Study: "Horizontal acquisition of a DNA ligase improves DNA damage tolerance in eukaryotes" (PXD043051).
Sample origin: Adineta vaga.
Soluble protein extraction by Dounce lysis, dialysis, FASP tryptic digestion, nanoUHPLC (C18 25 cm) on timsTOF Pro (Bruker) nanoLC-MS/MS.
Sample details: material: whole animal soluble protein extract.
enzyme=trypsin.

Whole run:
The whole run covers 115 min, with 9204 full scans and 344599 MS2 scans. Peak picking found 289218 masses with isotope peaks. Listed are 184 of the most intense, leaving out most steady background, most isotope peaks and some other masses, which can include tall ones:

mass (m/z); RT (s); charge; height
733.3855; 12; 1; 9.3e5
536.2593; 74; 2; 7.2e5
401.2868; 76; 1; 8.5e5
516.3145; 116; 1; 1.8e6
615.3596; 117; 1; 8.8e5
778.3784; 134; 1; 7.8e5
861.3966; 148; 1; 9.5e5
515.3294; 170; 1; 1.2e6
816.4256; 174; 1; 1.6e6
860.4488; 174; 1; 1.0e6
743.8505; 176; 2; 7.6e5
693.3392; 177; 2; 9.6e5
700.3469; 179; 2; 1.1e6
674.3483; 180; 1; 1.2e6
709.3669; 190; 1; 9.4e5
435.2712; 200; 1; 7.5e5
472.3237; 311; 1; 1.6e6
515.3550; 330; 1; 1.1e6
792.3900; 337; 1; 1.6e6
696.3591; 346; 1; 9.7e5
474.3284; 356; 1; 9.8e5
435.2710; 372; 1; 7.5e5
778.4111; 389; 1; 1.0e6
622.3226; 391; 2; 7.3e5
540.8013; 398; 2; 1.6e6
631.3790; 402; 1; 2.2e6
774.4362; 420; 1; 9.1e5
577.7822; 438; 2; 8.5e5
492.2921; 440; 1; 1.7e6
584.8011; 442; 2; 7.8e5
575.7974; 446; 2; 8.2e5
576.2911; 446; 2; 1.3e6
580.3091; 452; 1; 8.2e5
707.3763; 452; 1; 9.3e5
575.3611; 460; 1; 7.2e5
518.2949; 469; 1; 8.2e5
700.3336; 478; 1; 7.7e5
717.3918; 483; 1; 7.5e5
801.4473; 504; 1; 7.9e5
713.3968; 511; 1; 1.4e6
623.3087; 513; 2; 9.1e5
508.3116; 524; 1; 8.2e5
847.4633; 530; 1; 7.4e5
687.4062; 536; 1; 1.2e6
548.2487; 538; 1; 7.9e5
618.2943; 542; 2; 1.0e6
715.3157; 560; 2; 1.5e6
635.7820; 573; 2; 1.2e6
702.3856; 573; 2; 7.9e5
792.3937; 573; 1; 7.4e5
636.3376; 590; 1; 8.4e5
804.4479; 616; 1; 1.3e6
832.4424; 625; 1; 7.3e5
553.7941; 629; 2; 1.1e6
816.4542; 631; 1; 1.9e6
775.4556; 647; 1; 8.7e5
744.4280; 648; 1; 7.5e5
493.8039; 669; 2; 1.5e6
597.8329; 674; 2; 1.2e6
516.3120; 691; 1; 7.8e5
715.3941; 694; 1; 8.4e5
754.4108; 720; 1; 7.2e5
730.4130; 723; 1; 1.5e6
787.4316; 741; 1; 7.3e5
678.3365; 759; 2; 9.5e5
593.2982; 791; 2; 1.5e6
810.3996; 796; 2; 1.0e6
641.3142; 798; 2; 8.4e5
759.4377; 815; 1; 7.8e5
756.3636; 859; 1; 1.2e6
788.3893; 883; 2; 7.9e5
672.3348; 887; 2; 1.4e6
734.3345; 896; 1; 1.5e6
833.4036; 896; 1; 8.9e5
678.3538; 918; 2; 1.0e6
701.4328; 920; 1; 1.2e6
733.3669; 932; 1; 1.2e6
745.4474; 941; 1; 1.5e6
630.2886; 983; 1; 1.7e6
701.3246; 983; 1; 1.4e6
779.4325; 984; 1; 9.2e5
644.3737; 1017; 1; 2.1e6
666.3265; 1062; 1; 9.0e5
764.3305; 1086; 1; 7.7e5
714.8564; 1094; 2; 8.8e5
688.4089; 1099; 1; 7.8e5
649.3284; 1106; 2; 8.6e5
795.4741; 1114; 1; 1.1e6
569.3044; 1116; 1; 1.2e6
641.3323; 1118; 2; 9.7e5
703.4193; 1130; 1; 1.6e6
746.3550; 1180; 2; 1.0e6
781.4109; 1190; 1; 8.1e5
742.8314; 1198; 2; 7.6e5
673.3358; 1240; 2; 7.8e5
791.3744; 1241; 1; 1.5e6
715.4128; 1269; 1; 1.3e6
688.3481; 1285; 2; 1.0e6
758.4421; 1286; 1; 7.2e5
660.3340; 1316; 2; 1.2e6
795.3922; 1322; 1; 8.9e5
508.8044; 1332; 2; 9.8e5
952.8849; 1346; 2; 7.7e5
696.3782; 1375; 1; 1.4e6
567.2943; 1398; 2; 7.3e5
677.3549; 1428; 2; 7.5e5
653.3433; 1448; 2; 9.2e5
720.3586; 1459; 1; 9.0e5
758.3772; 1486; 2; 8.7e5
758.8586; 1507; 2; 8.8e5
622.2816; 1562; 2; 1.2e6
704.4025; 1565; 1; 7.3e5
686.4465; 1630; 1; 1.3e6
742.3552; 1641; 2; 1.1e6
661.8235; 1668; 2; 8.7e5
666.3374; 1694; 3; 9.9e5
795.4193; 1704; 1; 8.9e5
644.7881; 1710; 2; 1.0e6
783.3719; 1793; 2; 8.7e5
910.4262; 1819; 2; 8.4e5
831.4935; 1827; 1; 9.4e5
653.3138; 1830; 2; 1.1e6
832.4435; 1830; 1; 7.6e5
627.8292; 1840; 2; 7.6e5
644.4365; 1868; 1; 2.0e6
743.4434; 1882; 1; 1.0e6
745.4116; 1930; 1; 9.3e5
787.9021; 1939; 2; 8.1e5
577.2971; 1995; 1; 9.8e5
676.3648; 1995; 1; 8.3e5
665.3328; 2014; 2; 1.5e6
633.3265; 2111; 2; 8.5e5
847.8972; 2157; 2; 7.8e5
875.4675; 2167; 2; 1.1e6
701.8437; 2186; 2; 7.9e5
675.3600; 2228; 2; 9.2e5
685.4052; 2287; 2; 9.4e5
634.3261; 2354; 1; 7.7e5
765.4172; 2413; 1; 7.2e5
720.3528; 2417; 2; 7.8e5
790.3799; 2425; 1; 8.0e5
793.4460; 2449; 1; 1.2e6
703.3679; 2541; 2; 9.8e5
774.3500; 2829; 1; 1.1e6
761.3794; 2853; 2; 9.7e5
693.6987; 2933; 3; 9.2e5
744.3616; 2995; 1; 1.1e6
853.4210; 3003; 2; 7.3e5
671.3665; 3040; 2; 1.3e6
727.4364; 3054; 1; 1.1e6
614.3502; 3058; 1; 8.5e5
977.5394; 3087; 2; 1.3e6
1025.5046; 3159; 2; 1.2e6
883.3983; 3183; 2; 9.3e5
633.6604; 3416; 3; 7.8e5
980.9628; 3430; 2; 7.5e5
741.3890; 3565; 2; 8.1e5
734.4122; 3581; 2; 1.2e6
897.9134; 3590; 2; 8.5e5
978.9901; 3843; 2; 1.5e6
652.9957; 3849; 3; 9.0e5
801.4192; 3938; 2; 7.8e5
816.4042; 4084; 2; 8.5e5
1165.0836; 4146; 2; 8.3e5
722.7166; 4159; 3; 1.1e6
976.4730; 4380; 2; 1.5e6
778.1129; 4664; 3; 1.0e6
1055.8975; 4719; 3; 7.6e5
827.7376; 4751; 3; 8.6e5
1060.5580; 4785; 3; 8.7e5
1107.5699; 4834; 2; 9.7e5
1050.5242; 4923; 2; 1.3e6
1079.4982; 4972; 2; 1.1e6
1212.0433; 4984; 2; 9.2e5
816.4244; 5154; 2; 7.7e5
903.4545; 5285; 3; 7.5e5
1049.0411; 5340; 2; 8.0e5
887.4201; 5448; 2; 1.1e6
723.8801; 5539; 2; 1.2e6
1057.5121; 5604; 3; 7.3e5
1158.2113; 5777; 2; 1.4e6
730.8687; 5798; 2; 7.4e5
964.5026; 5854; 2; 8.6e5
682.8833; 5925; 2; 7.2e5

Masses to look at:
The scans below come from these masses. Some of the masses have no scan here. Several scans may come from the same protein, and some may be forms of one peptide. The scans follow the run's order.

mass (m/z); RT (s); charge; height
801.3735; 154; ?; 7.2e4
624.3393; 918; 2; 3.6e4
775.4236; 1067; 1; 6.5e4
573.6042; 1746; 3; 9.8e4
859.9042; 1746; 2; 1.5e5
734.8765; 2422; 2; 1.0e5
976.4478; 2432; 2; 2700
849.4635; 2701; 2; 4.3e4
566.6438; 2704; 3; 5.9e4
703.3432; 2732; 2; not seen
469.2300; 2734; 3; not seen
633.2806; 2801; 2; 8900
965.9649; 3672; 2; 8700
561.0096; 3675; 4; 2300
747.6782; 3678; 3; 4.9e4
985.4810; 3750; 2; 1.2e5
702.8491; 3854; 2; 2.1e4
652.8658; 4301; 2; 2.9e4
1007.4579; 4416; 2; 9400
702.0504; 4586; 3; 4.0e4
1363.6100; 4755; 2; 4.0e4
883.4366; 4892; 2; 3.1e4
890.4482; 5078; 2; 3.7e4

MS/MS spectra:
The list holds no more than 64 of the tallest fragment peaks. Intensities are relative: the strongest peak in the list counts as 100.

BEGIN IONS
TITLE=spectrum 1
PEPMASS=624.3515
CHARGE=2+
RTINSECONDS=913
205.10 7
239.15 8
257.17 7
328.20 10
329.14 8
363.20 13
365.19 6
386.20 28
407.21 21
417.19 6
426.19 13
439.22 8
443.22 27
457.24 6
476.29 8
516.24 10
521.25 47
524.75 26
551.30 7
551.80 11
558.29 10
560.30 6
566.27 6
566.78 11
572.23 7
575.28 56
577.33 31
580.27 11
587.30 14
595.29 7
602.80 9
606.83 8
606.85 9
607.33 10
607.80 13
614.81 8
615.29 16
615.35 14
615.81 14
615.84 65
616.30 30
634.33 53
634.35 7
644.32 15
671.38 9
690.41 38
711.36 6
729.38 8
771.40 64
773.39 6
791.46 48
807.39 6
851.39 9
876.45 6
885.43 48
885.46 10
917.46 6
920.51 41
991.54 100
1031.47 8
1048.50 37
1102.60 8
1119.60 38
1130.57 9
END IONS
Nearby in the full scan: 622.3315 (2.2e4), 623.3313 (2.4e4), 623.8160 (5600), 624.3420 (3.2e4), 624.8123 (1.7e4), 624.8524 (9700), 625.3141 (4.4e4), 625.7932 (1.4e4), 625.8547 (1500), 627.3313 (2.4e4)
Annotated peaks:
b2-H2O: 239.15
b3: 328.20
y3: 363.20
b4: 457.24
y4: 476.29
y10-H2O 2+: 551.30
y10-NH3 2+: 551.80
b5: 558.29
y10 2+: 560.30
y5: 577.33
precursor-H2O 2+: 615.35
precursor-NH3 2+: 615.84
b6: 671.38
y6: 690.41
y7: 791.46
y8: 920.51
y9: 991.54
y10: 1119.60
Best candidate: KQAETLTLTSR
Assignment confidence: possible, 50%
Alternative assignments: KQAETITLTSR [possible, 50%]
I/L variants: identical fragment masses.

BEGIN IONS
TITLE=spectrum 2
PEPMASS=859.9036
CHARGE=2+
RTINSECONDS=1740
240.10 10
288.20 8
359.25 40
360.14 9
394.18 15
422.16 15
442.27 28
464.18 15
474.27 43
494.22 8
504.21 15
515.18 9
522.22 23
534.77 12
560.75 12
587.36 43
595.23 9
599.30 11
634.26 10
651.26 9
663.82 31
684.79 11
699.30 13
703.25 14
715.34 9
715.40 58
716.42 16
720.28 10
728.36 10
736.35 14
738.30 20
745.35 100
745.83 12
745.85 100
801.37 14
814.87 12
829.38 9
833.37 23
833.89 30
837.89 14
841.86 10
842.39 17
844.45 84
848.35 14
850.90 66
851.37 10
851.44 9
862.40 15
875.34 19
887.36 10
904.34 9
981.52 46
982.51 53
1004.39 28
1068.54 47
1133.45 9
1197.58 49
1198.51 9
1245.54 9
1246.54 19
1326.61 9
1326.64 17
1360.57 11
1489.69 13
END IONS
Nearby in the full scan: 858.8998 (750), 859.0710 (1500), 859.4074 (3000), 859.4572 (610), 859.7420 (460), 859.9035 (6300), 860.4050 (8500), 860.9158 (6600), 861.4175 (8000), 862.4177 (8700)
Annotated peaks:
y2: 288.20
y3: 359.25
int(YEE): 422.16
y4: 474.27
a4: 494.22
b4-H2O: 504.21
b4: 522.22
y9 2+: 534.77
y5: 587.36
y10 2+: 599.30
b5: 651.26
y11 2+: 663.82
y6: 715.40
b6-H2O: 720.28
y12-H2O 2+: 736.35
b6: 738.30
y12 2+: 745.35
y12 2+ 13C: 745.85
y7: 844.45
precursor-H2O 2+: 850.90
b7: 875.34
y8: 981.52
b8: 1004.39
y9: 1068.54
y10: 1197.58
b10: 1245.54
y11: 1326.64
b11: 1360.57
y12: 1489.69
Best candidate: TQYEESHEQIDALR
Assignment confidence: likely, 75%

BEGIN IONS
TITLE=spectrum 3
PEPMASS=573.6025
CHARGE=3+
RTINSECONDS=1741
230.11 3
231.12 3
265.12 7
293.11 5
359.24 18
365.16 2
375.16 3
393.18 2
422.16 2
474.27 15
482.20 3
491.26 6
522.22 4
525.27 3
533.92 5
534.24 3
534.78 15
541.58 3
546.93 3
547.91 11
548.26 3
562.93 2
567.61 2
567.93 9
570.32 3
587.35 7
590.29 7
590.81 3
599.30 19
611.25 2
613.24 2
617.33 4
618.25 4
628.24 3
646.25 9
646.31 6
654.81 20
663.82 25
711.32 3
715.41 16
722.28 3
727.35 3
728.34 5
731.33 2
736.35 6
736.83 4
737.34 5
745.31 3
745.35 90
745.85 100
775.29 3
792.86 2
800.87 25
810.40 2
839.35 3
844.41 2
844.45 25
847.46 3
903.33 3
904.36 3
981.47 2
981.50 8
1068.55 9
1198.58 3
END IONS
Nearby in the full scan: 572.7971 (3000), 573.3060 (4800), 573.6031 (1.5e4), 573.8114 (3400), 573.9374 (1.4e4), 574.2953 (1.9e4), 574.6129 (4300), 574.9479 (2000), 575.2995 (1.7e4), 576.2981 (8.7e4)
Annotated peaks:
b2: 230.11
y3: 359.24
b3-H2O: 375.16
b3: 393.18
int(YEE): 422.16
y4: 474.27
int(SHEQ): 482.20
y8 2+: 491.26
b4: 522.22
y9 2+: 534.78
precursor-NH3 3+: 567.93
y5-NH3: 570.32
y5: 587.35
y10-H2O 2+: 590.29
y10 2+: 599.30
y11-H2O 2+: 654.81
y11 2+: 663.82
y6: 715.41
y12-H2O 2+: 736.35
y12-NH3 2+: 736.83
y12-NH3 2+ 13C: 737.34
y12 2+: 745.35
y12 2+ 13C: 745.85
y13-NH3 2+: 800.87
y7: 844.45
y8: 981.50
y9: 1068.55
Best candidate: TQYEESHEQIDALR
Assignment confidence: likely, 75%

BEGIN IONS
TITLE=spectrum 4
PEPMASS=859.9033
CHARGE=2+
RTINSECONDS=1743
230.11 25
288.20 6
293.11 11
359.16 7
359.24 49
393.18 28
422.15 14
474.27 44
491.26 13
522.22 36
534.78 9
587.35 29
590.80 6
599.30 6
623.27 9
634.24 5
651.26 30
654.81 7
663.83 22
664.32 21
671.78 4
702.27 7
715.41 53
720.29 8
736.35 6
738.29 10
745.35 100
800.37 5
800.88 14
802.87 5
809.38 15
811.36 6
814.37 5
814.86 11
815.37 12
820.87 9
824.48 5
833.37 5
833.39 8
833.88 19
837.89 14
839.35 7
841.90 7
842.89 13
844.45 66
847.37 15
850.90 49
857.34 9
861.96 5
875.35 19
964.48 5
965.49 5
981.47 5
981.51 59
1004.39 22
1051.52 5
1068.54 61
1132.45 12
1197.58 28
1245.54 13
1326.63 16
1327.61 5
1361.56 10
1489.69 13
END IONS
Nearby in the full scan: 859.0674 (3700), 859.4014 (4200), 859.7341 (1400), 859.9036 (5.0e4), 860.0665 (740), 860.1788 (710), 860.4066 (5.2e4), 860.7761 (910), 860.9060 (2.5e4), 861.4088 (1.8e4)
Annotated peaks:
b2: 230.11
y2: 288.20
int(YE): 293.11
y3: 359.24
b3: 393.18
int(YEE): 422.15
y4: 474.27
y8 2+: 491.26
b4: 522.22
y9 2+: 534.78
y5: 587.35
y10 2+: 599.30
b10 2+: 623.27
b5-NH3: 634.24
b5: 651.26
y11-H2O 2+: 654.81
y11 2+: 663.83
b11-H2O 2+: 671.78
y6: 715.41
b6-H2O: 720.29
y12-H2O 2+: 736.35
b6: 738.29
y12 2+: 745.35
y13-H2O 2+: 800.37
y13-NH3 2+: 800.88
y13 2+: 809.38
y7: 844.45
precursor-H2O 2+: 850.90
b7-H2O: 857.34
b7: 875.35
y8-NH3: 964.48
y8-NH3 13C: 965.49
y8: 981.51
b8: 1004.39
y9-NH3: 1051.52
y9: 1068.54
b9: 1132.45
y10: 1197.58
b10: 1245.54
y11: 1326.63
y12: 1489.69
Best candidate: TQYEESHEQIDALR
Assignment confidence: likely, 75%

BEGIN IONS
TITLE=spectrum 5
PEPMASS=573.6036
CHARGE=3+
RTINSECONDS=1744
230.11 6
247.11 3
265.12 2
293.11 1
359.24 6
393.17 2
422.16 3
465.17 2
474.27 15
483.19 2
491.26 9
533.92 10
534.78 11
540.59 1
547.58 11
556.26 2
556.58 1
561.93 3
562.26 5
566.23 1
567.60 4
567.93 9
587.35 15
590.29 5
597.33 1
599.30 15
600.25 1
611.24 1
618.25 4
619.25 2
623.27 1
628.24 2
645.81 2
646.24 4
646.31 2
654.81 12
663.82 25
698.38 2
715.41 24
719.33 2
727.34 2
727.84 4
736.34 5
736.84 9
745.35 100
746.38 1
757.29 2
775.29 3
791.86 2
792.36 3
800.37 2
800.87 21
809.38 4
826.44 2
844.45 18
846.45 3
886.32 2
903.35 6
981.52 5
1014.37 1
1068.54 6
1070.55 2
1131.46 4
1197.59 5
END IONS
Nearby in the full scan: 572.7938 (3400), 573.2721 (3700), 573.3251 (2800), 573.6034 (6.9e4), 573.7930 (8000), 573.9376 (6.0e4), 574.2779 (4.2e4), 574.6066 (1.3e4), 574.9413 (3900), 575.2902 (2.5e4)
Annotated peaks:
b2: 230.11
int(YE-CO): 265.12
int(YE): 293.11
y3: 359.24
b3: 393.17
int(YEE): 422.16
y4: 474.27
int(EESH): 483.19
y8 2+: 491.26
y9 2+: 534.78
precursor-H2O 3+: 567.60
precursor-NH3 3+: 567.93
y5: 587.35
y10-H2O 2+: 590.29
y10 2+: 599.30
b10 2+: 623.27
y11-H2O 2+: 654.81
y11 2+: 663.82
y6-NH3: 698.38
y6: 715.41
y12-H2O 2+: 736.34
y12-NH3 2+: 736.84
y12 2+: 745.35
y13-H2O 2+: 800.37
y13-NH3 2+: 800.87
y13 2+: 809.38
y7-H2O: 826.44
y7: 844.45
y8: 981.52
y9: 1068.54
y10: 1197.59
Best candidate: TQYEESHEQIDALR
Assignment confidence: likely, 75%

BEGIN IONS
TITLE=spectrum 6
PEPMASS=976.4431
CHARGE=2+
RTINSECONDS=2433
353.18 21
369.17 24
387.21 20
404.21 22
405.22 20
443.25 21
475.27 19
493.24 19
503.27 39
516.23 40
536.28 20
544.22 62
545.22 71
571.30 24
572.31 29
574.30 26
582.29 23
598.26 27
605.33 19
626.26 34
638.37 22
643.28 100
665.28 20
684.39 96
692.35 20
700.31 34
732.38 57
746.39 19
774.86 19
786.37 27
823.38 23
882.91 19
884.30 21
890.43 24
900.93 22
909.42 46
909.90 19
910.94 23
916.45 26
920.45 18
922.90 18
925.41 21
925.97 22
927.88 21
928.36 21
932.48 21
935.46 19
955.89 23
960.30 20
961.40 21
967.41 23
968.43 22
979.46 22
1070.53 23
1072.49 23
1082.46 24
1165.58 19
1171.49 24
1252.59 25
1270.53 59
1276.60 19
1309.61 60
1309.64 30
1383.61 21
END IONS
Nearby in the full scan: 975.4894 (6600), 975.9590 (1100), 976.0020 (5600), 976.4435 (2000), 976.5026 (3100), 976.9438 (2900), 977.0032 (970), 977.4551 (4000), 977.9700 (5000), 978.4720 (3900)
Annotated peaks:
y3: 404.21
b4: 544.22
b5-NH3: 626.26
b5: 643.28
b6: 700.31
y6: 732.38
y9-NH3: 1072.49
y10: 1252.59
y11: 1309.61
Best candidate: NDQWVGYDNQQSIEQK
Assignment confidence: likely, 65%

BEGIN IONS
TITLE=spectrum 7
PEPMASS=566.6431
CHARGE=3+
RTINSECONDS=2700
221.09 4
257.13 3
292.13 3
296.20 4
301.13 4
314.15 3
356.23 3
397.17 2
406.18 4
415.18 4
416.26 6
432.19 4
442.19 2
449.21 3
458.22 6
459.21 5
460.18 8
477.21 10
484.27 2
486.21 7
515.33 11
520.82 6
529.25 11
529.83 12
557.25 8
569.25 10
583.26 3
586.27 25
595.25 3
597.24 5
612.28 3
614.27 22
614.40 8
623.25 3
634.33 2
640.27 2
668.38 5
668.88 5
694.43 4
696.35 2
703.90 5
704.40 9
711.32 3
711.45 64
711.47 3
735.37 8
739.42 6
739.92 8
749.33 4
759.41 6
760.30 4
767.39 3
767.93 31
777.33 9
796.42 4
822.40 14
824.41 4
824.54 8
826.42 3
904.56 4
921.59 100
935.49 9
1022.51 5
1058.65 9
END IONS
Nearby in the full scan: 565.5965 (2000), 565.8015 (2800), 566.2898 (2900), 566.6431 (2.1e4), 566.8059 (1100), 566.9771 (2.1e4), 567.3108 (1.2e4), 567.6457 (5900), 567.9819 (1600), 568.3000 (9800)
Annotated peaks:
b2: 221.09
int(AAN): 257.13
b3: 292.13
int(PVV): 296.20
int(YH): 301.13
int(GAAN): 314.15
y6 2+: 356.23
int(NYH): 415.18
y3: 416.26
a5: 449.21
b5-NH3: 460.18
b5: 477.21
int(ANYH): 486.21
y4: 515.33
y9 2+: 529.83
a6: 612.28
y5: 614.40
b6-NH3: 623.25
b6: 640.27
y11 2+: 668.38
y11 2+ 13C: 668.88
y6-NH3: 694.43
y12 2+: 703.90
y6: 711.45
y13 2+: 739.42
y13 2+ 13C: 739.92
a7: 749.33
y14-NH3 2+: 759.41
b7-NH3: 760.30
y14 2+: 767.93
b7: 777.33
y7: 824.54
y8-NH3: 904.56
y8: 921.59
y9: 1058.65
Best candidate: YGAANYHPLPVVIQR
Assignment confidence: confident, 99%

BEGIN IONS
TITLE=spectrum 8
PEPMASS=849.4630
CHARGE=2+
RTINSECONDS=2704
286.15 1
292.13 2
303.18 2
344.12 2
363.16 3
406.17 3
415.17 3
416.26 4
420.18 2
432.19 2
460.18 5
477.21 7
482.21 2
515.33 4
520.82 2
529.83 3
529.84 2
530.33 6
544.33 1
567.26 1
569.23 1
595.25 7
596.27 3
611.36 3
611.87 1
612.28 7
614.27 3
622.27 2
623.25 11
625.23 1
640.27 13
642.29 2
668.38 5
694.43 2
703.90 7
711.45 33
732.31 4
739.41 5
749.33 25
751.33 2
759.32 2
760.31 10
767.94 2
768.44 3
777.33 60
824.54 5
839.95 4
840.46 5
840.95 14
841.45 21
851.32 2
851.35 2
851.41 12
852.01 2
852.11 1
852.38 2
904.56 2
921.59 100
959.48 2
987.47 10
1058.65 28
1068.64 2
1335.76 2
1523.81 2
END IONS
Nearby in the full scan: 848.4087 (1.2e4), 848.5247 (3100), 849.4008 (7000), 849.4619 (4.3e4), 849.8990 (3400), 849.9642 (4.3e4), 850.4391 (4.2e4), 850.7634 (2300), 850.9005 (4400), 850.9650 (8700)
The same neutral mass as scan 7, at another charge and at about the same time. Recurring here: scan 7's y6, y7, y8, y9, y9 2+, y11 2+, y12 2+ and y13 2+.
Annotated peaks:
y2-NH3: 286.15
b3: 292.13
y2: 303.18
b4: 363.16
int(NYH): 415.17
y3: 416.26
b5-NH3: 460.18
b5: 477.21
y4: 515.33
y9 2+: 529.83
y10 2+: 611.36
a6: 612.28
b6-H2O: 622.27
b6-NH3: 623.25
b6: 640.27
y11 2+: 668.38
y6-NH3: 694.43
y12 2+: 703.90
y6: 711.45
y13 2+: 739.41
a7: 749.33
b7-H2O: 759.32
b7-NH3: 760.31
b7: 777.33
y7: 824.54
precursor-H2O 2+: 840.46
precursor-NH3 2+: 840.95
precursor-NH3 2+ 13C: 841.45
y8-NH3: 904.56
y8: 921.59
a9: 959.48
b9: 987.47
y9: 1058.65
y11: 1335.76
b14: 1523.81
Best candidate: YGAANYHPLPVVIQR
Assignment confidence: confident, 99%

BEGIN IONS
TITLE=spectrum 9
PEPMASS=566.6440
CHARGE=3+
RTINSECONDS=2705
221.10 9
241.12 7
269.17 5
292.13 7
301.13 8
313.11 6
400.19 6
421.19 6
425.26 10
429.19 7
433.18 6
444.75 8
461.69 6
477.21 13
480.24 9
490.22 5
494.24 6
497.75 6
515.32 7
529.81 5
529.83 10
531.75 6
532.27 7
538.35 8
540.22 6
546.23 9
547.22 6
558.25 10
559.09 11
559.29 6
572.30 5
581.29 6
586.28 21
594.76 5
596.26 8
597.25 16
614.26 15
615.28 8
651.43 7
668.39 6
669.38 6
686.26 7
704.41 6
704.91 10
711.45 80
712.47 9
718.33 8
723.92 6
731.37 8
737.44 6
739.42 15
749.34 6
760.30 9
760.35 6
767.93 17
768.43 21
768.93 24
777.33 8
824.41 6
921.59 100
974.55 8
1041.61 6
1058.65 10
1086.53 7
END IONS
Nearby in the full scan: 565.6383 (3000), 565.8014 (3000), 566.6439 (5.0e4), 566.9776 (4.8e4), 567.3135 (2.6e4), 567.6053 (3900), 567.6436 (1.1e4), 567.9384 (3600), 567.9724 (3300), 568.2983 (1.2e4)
Same neutral mass as scan 8, at another charge and at about the same time. The peaks in common include scan 8's b7, y4, y6, y8, y9, y9 2+, y11 2+ and y13 2+.
Annotated peaks:
b3: 292.13
int(YH): 301.13
b8-NH3 2+: 429.19
b5: 477.21
b9 2+: 494.24
y4: 515.32
y9 2+: 529.83
y11 2+: 668.39
y6: 711.45
y13 2+: 739.42
b7-NH3: 760.30
y14 2+: 767.93
y14 2+ 13C: 768.43
y14 2+ 13C2: 768.93
b7: 777.33
y8: 921.59
y9-NH3: 1041.61
y9: 1058.65
Best candidate: YGAANYHPLPVVIQR
Assignment confidence: confident, 99%

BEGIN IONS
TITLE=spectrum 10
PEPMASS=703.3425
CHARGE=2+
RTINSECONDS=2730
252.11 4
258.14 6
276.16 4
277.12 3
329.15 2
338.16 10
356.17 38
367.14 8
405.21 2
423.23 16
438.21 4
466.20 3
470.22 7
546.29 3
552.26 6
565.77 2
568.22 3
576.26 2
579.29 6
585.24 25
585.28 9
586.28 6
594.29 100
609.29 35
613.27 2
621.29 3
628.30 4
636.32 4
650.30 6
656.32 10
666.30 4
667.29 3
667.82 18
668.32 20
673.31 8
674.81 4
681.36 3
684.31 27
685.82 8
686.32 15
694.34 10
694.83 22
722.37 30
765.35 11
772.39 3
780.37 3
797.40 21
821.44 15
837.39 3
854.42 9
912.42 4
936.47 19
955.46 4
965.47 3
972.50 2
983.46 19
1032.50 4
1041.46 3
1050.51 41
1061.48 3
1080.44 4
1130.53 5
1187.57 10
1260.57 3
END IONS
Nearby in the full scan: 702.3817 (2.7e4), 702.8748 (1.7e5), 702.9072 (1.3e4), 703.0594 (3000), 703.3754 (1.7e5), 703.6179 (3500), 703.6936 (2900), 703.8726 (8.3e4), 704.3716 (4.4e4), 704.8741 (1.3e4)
Annotated peaks:
int(HN): 252.11
y2-H2O: 258.14
y2: 276.16
int(EF): 277.12
int(NDV): 329.15
b3-H2O: 338.16
b3: 356.17
int(HND): 367.14
y3-H2O: 405.21
y3: 423.23
int(HNDV): 466.20
b4: 470.22
y4: 552.26
b10 2+: 565.77
b5-NH3: 568.22
b5: 585.24
y10-H2O 2+: 585.28
y10 2+: 594.29
y5: 609.29
b11-H2O 2+: 621.29
a6: 656.32
b6-H2O: 666.30
b6-NH3: 667.29
y11 2+: 667.82
y11 2+ 13C: 668.32
b6: 684.31
precursor-H2O 2+: 694.34
precursor-NH3 2+: 694.83
y6: 722.37
b7-NH3: 780.37
b7: 797.40
y7: 821.44
b8-NH3: 837.39
b8: 854.42
y8: 936.47
b9: 983.46
y9-H2O: 1032.50
y9: 1050.51
b10: 1130.53
y10: 1187.57
Best candidate: AFHNDVLGEFEK
Assignment confidence: confident, 99%

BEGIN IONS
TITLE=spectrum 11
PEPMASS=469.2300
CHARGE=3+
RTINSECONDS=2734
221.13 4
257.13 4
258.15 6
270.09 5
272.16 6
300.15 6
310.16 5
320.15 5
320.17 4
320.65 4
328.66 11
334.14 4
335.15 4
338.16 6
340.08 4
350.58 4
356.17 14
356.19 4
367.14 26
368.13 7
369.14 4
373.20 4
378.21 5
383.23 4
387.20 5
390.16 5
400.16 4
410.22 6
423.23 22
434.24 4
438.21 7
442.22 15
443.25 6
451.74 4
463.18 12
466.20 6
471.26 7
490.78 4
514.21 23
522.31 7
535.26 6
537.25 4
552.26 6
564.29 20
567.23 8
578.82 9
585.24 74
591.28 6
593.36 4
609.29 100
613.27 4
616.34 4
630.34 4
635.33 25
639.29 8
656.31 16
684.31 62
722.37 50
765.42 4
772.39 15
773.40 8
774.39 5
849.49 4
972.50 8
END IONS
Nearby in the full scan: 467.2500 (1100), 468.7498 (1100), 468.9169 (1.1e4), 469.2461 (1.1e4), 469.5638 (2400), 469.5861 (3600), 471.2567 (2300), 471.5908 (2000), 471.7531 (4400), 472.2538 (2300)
The same neutral mass as scan 10, at another charge and at about the same time. The peaks in common include scan 10's b3, b5, b6, y3, y4, y5 and y6.
Annotated peaks:
y2-H2O: 258.15
int(LGE): 300.15
int(GEF): 334.14
b3-H2O: 338.16
b3: 356.17
int(HND): 367.14
y3: 423.23
int(GEFE): 463.18
int(HNDV): 466.20
int(FHND): 514.21
y4: 552.26
b5-H2O: 567.23
b5: 585.24
y5-H2O: 591.28
y5: 609.29
a6: 656.31
b6: 684.31
y6: 722.37
Best candidate: AFHNDVLGEFEK
Assignment confidence: confident, 99%

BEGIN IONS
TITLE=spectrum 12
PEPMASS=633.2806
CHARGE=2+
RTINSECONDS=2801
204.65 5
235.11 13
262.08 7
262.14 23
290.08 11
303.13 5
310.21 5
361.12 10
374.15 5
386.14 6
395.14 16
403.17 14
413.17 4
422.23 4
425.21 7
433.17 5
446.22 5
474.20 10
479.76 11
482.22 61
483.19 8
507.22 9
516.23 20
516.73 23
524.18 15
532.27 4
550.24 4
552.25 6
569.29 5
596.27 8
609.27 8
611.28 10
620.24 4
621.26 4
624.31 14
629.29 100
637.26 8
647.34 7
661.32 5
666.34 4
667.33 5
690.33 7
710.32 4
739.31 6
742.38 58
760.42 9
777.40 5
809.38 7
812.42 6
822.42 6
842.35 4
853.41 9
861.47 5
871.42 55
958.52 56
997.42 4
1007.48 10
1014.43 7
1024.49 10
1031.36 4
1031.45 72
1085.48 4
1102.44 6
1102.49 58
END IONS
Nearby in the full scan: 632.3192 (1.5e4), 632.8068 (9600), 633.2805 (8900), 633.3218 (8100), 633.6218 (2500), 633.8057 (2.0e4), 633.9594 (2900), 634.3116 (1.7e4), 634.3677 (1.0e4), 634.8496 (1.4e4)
Annotated peaks:
b2: 235.11
int(C[Carbamidomethyl]E-CO): 262.08
y2: 262.14
int(C[Carbamidomethyl]E): 290.08
int(AC[Carbamidomethyl]E): 361.12
b3: 395.14
int(C[Carbamidomethyl]EL): 403.17
y3: 425.21
int(AC[Carbamidomethyl]EL): 474.20
y4: 482.22
int(FGYD): 483.19
y8-H2O 2+: 507.22
y8 2+: 516.23
y8 2+ 13C: 516.73
b4: 524.18
a5: 609.27
y5-H2O: 611.28
y5: 629.29
b5: 637.26
y6: 742.38
y7-H2O: 853.41
y7: 871.42
y8-NH3: 1014.43
y8: 1031.45
y9: 1102.49
Best candidate: YAC[Carbamidomethyl]ELFGYDK
Assignment confidence: confident, 99%

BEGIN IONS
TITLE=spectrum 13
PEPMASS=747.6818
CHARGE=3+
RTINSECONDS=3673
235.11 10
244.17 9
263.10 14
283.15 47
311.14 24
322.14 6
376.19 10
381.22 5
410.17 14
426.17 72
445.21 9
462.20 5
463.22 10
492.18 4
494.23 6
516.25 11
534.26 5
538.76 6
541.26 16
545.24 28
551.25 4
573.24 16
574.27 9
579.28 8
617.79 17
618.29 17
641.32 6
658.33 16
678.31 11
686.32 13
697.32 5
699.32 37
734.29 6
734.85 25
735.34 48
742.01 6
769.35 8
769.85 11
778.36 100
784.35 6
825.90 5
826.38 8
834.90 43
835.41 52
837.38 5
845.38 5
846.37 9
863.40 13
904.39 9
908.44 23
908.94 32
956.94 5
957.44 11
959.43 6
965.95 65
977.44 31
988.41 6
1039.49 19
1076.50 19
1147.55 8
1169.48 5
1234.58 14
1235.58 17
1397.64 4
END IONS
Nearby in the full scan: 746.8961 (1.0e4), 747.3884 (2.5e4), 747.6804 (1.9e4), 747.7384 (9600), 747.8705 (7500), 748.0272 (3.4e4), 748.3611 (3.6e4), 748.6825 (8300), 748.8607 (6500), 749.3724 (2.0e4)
Annotated peaks:
int(AY): 235.11
y2: 244.17
int(FD): 263.10
a2: 283.15
b2: 311.14
int(SAY): 322.14
int(DFL): 376.19
y3: 381.22
int(FDF): 410.17
b3: 426.17
int(DFLS): 463.22
int(GHC[Carbamidomethyl]H): 492.18
y9 2+: 538.76
y4: 541.26
a4: 545.24
b4: 573.24
y10 2+: 574.27
y11 2+: 617.79
y11 2+ 13C: 618.29
a5: 658.33
y5: 678.31
b5: 686.32
y12 2+: 699.32
y13 2+: 734.85
y6: 735.34
precursor-NH3 3+: 742.01
y14-H2O 2+: 769.35
y14-NH3 2+: 769.85
y14 2+: 778.36
y15-H2O 2+: 825.90
b7-H2O: 826.38
y15 2+: 834.90
y15 2+ 13C: 835.41
y7-NH3: 846.37
y7: 863.40
y16 2+: 908.44
y16 2+ 13C: 908.94
y17-H2O 2+: 956.94
y17-NH3 2+: 957.44
y17 2+: 965.95
y8: 977.44
y18 2+: 1039.49
y9: 1076.50
y10: 1147.55
y11: 1234.58
y11 13C: 1235.58
y12: 1397.64
Best candidate: YFDFLSAYSAVNQGHC[Carbamidomethyl]HPK
Assignment confidence: confident, 99%

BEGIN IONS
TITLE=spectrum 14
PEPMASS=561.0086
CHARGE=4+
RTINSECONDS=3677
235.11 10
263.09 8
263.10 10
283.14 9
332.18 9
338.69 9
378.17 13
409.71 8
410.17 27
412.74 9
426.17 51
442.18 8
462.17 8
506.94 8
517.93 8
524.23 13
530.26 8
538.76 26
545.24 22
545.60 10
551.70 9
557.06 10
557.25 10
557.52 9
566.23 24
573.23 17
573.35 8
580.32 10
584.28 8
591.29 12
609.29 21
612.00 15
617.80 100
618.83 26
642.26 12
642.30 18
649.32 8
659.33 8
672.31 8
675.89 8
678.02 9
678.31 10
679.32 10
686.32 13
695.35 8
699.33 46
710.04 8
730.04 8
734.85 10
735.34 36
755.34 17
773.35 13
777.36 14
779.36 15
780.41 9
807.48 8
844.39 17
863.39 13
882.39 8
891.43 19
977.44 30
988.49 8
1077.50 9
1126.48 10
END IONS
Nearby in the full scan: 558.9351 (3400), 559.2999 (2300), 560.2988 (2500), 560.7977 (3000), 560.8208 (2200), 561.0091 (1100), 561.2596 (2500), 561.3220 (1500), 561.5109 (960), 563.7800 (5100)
Same neutral mass as scan 13, in a different charge state and at about the same time. The peaks in common include scan 13's y5, y6, y7, y8, y9 2+, y11 2+, y12 2+ and y13 2+.
Annotated peaks:
int(AY): 235.11
int(FD): 263.10
a2: 283.14
int(FDF): 410.17
b3: 426.17
y4-NH3: 524.23
y9 2+: 538.76
a4: 545.24
b4: 573.23
y11-NH3 2+: 609.29
y11 2+: 617.80
y5: 678.31
b5: 686.32
y12 2+: 699.33
y13 2+: 734.85
y6: 735.34
b6-H2O: 755.34
b6: 773.35
b7: 844.39
y7: 863.39
y8: 977.44
Best candidate: YFDFLSAYSAVNQGHC[Carbamidomethyl]HPK
Assignment confidence: confident, 99%

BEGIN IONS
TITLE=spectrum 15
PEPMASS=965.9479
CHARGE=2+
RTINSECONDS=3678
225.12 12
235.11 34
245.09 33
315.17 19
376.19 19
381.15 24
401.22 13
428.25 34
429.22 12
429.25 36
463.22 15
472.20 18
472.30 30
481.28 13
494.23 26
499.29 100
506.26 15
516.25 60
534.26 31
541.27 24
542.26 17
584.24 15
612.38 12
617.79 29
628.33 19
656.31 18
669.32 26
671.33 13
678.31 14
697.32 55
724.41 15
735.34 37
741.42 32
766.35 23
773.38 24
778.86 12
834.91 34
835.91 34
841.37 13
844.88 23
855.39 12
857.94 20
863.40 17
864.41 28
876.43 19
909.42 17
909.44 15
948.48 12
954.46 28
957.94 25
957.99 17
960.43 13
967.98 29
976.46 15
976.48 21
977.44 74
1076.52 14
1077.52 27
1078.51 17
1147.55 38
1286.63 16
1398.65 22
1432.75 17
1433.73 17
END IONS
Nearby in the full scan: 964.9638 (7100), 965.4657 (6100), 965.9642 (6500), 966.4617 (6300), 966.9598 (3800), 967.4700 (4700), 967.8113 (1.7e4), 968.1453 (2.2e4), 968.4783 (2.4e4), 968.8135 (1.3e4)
Compared with scan 14, this peptide measures about 310.12 Da lighter. Shared peaks include that scan's y5, y6, y7, y8 and y11 2+. Moved by the same mass: scan 14's b6 to 463.22 (b4 here), b7 to 534.26 (b5 here).
Annotated peaks:
a2: 235.11
b2-H2O: 245.09
b3: 376.19
b4: 463.22
a5: 506.26
b5-H2O: 516.25
b5: 534.26
y11 2+: 617.79
a6: 669.32
y5: 678.31
b6: 697.32
y6: 735.34
b7-H2O: 766.35
y15 2+: 834.91
b8: 855.39
y7: 863.40
b9: 954.46
y8-NH3: 960.43
y8: 977.44
y9: 1076.52
y10: 1147.55
Best candidate: DFLSAYSAVNQGHC[Carbamidomethyl]HPK
Assignment confidence: confident, 99%

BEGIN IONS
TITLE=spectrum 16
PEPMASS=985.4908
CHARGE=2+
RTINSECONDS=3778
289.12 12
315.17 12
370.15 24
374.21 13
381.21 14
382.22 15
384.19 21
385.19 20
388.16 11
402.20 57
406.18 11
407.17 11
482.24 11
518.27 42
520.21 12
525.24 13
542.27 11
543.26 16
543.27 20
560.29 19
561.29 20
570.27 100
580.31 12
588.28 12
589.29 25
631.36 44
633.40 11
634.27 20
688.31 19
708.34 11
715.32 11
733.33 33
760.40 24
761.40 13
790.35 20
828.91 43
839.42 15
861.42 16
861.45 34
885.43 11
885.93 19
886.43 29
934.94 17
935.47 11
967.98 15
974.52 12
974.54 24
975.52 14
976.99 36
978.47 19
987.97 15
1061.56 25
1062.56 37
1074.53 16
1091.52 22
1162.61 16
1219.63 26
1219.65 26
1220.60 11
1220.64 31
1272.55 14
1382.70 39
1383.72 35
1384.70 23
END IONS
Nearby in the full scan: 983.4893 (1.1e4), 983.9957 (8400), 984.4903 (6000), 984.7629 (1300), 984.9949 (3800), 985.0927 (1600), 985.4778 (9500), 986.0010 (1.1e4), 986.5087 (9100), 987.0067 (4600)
Annotated peaks:
b3: 315.17
int(NSW-H2O): 370.15
y3: 381.21
b4-H2O: 384.19
int(NSW): 388.16
b4: 402.20
int(WYG): 407.17
y4: 518.27
b5-H2O: 570.27
b5: 588.28
y5: 631.36
b6-H2O: 733.33
y6: 760.40
b7-H2O: 790.35
y7: 861.45
y15 2+: 885.43
y15 2+ 13C: 885.93
y15 2+ 13C2: 886.43
y8: 974.52
y8 13C: 975.52
precursor-NH3 2+: 976.99
y9: 1061.56
b10-H2O: 1091.52
y10: 1162.61
y11: 1219.63
y11 13C: 1220.64
y12: 1382.70
Best candidate: TVNSWYGTSLTELHSFK
Assignment confidence: confident, 99%

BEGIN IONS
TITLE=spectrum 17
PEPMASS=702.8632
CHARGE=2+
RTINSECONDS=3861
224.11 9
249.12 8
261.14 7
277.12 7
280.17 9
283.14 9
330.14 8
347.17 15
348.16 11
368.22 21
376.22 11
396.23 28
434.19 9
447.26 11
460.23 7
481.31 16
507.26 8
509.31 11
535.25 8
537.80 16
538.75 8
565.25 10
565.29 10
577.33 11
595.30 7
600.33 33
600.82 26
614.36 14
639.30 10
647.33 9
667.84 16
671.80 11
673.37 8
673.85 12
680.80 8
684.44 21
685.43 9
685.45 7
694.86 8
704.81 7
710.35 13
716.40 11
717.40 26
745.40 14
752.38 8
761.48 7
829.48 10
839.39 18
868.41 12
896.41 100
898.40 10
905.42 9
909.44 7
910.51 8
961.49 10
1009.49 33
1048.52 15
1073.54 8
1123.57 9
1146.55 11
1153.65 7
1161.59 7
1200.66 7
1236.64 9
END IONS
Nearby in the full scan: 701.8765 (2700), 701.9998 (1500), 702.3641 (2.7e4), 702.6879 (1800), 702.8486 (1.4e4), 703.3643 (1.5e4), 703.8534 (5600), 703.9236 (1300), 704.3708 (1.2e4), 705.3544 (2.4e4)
Annotated peaks:
b3: 283.14
y3-NH3: 330.14
y3: 347.17
b4: 396.23
y4: 434.19
a5: 481.31
b5: 509.31
y6: 710.35
y7: 839.39
y8: 896.41
y9: 1009.49
y11: 1236.64
Best candidate: APNLIGEYLSGDR
Assignment confidence: confident, 99%

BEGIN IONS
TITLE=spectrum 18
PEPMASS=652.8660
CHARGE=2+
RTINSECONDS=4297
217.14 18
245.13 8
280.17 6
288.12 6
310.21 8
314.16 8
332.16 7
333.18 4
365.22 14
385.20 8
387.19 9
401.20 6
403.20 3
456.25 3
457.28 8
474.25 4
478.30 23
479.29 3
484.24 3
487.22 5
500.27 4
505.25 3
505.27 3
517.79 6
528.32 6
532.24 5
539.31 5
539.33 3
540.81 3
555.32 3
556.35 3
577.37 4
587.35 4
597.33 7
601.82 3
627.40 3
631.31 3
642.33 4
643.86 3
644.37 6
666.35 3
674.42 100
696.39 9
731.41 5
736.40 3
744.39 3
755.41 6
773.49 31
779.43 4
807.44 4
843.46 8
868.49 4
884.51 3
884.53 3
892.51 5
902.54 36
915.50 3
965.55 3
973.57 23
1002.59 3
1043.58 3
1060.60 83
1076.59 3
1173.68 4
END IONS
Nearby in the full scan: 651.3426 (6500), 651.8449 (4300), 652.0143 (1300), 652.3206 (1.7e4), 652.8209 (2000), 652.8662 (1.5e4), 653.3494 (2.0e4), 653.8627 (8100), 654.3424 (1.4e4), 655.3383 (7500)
Annotated peaks:
a2: 217.14
b2: 245.13
int(SAE): 288.12
int(PVL): 310.21
b3-H2O: 314.16
b3: 332.16
y3: 365.22
b4-H2O: 385.20
int(SAEV): 387.19
int(ISAE): 401.20
b4: 403.20
int(PVLF): 457.28
y4: 478.30
b5: 532.24
y5: 577.37
y11 2+: 587.35
b6: 631.31
precursor-H2O 2+: 643.86
y6: 674.42
y7: 773.49
y8-H2O: 884.53
y8: 902.54
y9: 973.57
y10-NH3: 1043.58
y10: 1060.60
y11: 1173.68
Best candidate: MISAEVPVLFAK
Assignment confidence: likely, 75%

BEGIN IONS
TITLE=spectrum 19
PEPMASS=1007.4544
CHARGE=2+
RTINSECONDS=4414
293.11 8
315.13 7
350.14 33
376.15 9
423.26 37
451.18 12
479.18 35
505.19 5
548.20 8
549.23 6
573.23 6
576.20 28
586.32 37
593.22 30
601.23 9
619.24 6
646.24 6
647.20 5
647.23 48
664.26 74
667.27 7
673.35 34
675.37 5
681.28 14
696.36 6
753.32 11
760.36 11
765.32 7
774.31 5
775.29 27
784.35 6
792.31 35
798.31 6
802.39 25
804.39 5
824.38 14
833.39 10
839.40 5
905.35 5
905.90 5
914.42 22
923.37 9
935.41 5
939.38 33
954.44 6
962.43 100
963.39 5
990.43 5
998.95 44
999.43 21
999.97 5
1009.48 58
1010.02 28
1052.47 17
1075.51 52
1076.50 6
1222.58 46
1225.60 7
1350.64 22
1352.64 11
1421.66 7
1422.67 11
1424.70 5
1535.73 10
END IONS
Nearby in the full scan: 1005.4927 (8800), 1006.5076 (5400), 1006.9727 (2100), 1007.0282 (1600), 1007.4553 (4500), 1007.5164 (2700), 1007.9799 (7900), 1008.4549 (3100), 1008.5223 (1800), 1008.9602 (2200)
Annotated peaks:
int(YE): 293.11
int(ENA): 315.13
b3: 350.14
y3: 423.26
a4: 451.18
b4: 479.18
b5-NH3: 576.20
y4: 586.32
b5: 593.22
b6-H2O: 646.24
b6-NH3: 647.23
b6: 664.26
y5: 673.35
b7-H2O: 774.31
b7-NH3: 775.29
b7: 792.31
y6: 802.39
y13-NH3 2+: 824.38
y14-NH3 2+: 905.90
y14 2+: 914.42
b8: 939.38
y7: 962.43
precursor-NH3 2+: 998.95
b9: 1052.47
y8: 1075.51
y9: 1222.58
y10: 1350.64
y11: 1421.66
y12: 1535.73
Best candidate: DAYENAQFLC[Carbamidomethyl]ESYYLK
Assignment confidence: confident, 99%

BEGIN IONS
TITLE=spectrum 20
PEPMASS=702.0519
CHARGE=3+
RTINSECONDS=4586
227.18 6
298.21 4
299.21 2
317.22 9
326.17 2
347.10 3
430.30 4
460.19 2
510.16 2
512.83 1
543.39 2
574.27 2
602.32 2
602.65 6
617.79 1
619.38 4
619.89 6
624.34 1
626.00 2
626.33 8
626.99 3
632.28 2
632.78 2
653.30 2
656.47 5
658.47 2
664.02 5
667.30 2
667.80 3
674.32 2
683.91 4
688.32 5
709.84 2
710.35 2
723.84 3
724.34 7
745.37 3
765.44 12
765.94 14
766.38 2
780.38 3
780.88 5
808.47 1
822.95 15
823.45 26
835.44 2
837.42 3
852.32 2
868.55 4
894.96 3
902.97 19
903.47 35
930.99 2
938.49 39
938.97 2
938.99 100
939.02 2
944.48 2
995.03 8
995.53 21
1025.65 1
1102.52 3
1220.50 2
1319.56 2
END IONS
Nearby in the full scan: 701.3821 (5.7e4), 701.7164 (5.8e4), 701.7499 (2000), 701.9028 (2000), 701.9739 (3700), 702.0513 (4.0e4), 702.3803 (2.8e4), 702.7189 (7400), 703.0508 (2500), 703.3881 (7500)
Annotated peaks: no ion series assigned
Best candidate: not identified

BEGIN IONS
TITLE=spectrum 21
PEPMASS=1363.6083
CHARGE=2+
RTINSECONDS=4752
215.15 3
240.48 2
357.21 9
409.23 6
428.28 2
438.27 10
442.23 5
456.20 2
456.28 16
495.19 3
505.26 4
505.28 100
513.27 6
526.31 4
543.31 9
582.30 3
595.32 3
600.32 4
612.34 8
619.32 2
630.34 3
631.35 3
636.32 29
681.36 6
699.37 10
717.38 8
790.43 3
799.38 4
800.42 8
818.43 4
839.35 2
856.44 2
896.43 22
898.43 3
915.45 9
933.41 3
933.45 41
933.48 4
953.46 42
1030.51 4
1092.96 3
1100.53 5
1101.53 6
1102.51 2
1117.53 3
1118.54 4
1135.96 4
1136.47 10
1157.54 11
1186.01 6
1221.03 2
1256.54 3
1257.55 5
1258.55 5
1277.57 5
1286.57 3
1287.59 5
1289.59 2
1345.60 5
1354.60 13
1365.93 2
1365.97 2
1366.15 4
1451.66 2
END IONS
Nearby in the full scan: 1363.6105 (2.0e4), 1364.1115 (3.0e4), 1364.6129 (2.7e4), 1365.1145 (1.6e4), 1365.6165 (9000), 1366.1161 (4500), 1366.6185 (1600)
Annotated peaks:
b4: 357.21
b5-H2O: 438.27
b5: 456.28
y4: 505.28
b6: 543.31
b7-H2O: 612.34
b7: 630.34
y5: 636.32
b8-H2O: 699.37
b8: 717.38
a9: 790.43
y6: 799.38
b9-H2O: 800.42
b9: 818.43
y7: 896.43
b10-H2O: 915.45
b10: 933.45
y8: 953.46
b11: 1030.51
y9: 1100.53
y9 13C: 1101.53
b12: 1117.53
y20 2+: 1135.96
y20 2+ 13C: 1136.47
y10: 1157.54
y22 2+: 1221.03
y23 2+: 1256.54
b13: 1277.57
precursor-H2O 2+: 1354.60
Best candidate: TLAAVSSSTDPSC[Carbamidomethyl]YEGFGPYMPNFK
Assignment confidence: confident, 99%

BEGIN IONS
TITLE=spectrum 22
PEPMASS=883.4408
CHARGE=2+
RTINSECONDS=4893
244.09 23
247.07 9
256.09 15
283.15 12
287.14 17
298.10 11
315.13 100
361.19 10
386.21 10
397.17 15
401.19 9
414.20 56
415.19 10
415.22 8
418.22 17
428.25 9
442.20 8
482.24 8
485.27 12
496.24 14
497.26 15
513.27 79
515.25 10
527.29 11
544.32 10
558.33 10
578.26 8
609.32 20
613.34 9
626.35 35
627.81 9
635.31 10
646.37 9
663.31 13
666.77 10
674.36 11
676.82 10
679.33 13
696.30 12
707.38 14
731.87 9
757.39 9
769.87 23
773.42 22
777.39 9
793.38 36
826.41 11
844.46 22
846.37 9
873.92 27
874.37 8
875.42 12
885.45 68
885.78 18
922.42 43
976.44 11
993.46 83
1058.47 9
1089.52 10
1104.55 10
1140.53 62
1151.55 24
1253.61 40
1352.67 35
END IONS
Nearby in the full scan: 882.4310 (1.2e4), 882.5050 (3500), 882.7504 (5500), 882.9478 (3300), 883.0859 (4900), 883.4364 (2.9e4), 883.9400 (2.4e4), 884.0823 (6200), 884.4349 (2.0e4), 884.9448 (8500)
Annotated peaks:
b2: 244.09
a3: 287.14
b3-NH3: 298.10
b3: 315.13
a4: 386.21
b4-NH3: 397.17
b4: 414.20
y3: 418.22
a5: 485.27
b5-NH3: 496.24
b5: 513.27
b6-NH3: 609.32
b6: 626.35
y5: 679.33
b7: 773.42
y6: 793.38
y14 2+: 826.41
b8: 844.46
y7: 922.42
y8-NH3: 976.44
y8: 993.46
y9: 1140.53
y10: 1253.61
y11: 1352.67
Best candidate: NEAVVLFAENNFWGR
Assignment confidence: confident, 99%

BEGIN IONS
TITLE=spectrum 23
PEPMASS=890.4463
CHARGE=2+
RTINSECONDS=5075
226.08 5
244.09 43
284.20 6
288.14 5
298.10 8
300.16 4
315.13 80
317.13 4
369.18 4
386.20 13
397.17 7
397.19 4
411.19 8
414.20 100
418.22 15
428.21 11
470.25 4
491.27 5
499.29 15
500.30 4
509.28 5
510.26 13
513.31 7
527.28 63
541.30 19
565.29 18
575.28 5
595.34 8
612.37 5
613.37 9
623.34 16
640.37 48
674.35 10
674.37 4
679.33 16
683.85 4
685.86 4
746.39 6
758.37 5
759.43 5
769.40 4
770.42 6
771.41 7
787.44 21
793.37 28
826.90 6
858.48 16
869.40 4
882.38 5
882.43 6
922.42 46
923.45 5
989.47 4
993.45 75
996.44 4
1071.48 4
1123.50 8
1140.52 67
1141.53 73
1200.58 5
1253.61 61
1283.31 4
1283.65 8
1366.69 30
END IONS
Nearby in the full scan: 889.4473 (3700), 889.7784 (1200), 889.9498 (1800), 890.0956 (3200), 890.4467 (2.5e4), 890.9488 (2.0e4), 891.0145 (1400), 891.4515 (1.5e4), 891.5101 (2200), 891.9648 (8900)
Annotated peaks: no ion series assigned
Best candidate: none found

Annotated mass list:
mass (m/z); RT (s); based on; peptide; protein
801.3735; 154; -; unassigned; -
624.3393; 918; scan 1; KQAETLTLTSR (I or L uncertain); Ornithine aminotransferase (A0A814YRR3)
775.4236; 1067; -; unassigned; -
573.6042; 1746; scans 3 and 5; TQYEESHEQIDALR (uncertain); -
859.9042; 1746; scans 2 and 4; TQYEESHEQIDALR (uncertain); -
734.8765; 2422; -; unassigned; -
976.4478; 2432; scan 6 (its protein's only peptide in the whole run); NDQWVGYDNQQSIEQK (uncertain); GH18 domain-containing protein (A0A818P2V2), if the peptide is right (rests on one peptide)
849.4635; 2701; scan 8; YGAANYHPLPVVIQR; a variant or close relative of Ornithine aminotransferase (A0A814YRR3)
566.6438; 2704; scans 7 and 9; YGAANYHPLPVVIQR; a variant or close relative of Ornithine aminotransferase (A0A814YRR3)
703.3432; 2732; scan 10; AFHNDVLGEFEK; Ornithine aminotransferase (A0A814YRR3)
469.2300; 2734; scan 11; AFHNDVLGEFEK; Ornithine aminotransferase (A0A814YRR3)
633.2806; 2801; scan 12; YAC[Carbamidomethyl]ELFGYDK; Ornithine aminotransferase (A0A814YRR3)
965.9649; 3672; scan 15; DFLSAYSAVNQGHC[Carbamidomethyl]HPK; Ornithine aminotransferase (A0A814YRR3)
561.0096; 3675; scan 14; YFDFLSAYSAVNQGHC[Carbamidomethyl]HPK; a variant or close relative of Ornithine aminotransferase (A0A814YRR3)
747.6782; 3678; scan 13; YFDFLSAYSAVNQGHC[Carbamidomethyl]HPK; a variant or close relative of Ornithine aminotransferase (A0A814YRR3)
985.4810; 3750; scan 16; TVNSWYGTSLTELHSFK; Protein-serine/threonine kinase (A0A814BY45)
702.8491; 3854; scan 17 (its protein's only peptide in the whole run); APNLIGEYLSGDR; Large ribosomal subunit protein mL43 (A0A815EEH2) (rests on one peptide)
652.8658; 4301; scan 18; MISAEVPVLFAK (uncertain); -
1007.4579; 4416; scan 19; DAYENAQFLC[Carbamidomethyl]ESYYLK; Protein-serine/threonine kinase (A0A814BY45)
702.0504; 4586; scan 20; unassigned; -
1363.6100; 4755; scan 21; TLAAVSSSTDPSC[Carbamidomethyl]YEGFGPYMPNFK; a variant or close relative of Ornithine aminotransferase (A0A814YRR3)
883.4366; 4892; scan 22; NEAVVLFAENNFWGR; Ornithine aminotransferase (A0A814YRR3)
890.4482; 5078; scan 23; unassigned; -

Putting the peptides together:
- Scans 1, 7, 8, 9, 10, 11, 12, 13, 14, 15, 21 and 22: 8 peptides of Ornithine aminotransferase (EDS130_LOCUS27090, A0A814YRR3, Adineta ricciae) or of its close relatives.
- Scans 16 and 19: 2 peptides of Protein-serine/threonine kinase (EDS130_LOCUS16088, A0A814BY45, Adineta ricciae). These scans cover residues 80-96 and 198-213 of its 398 residues.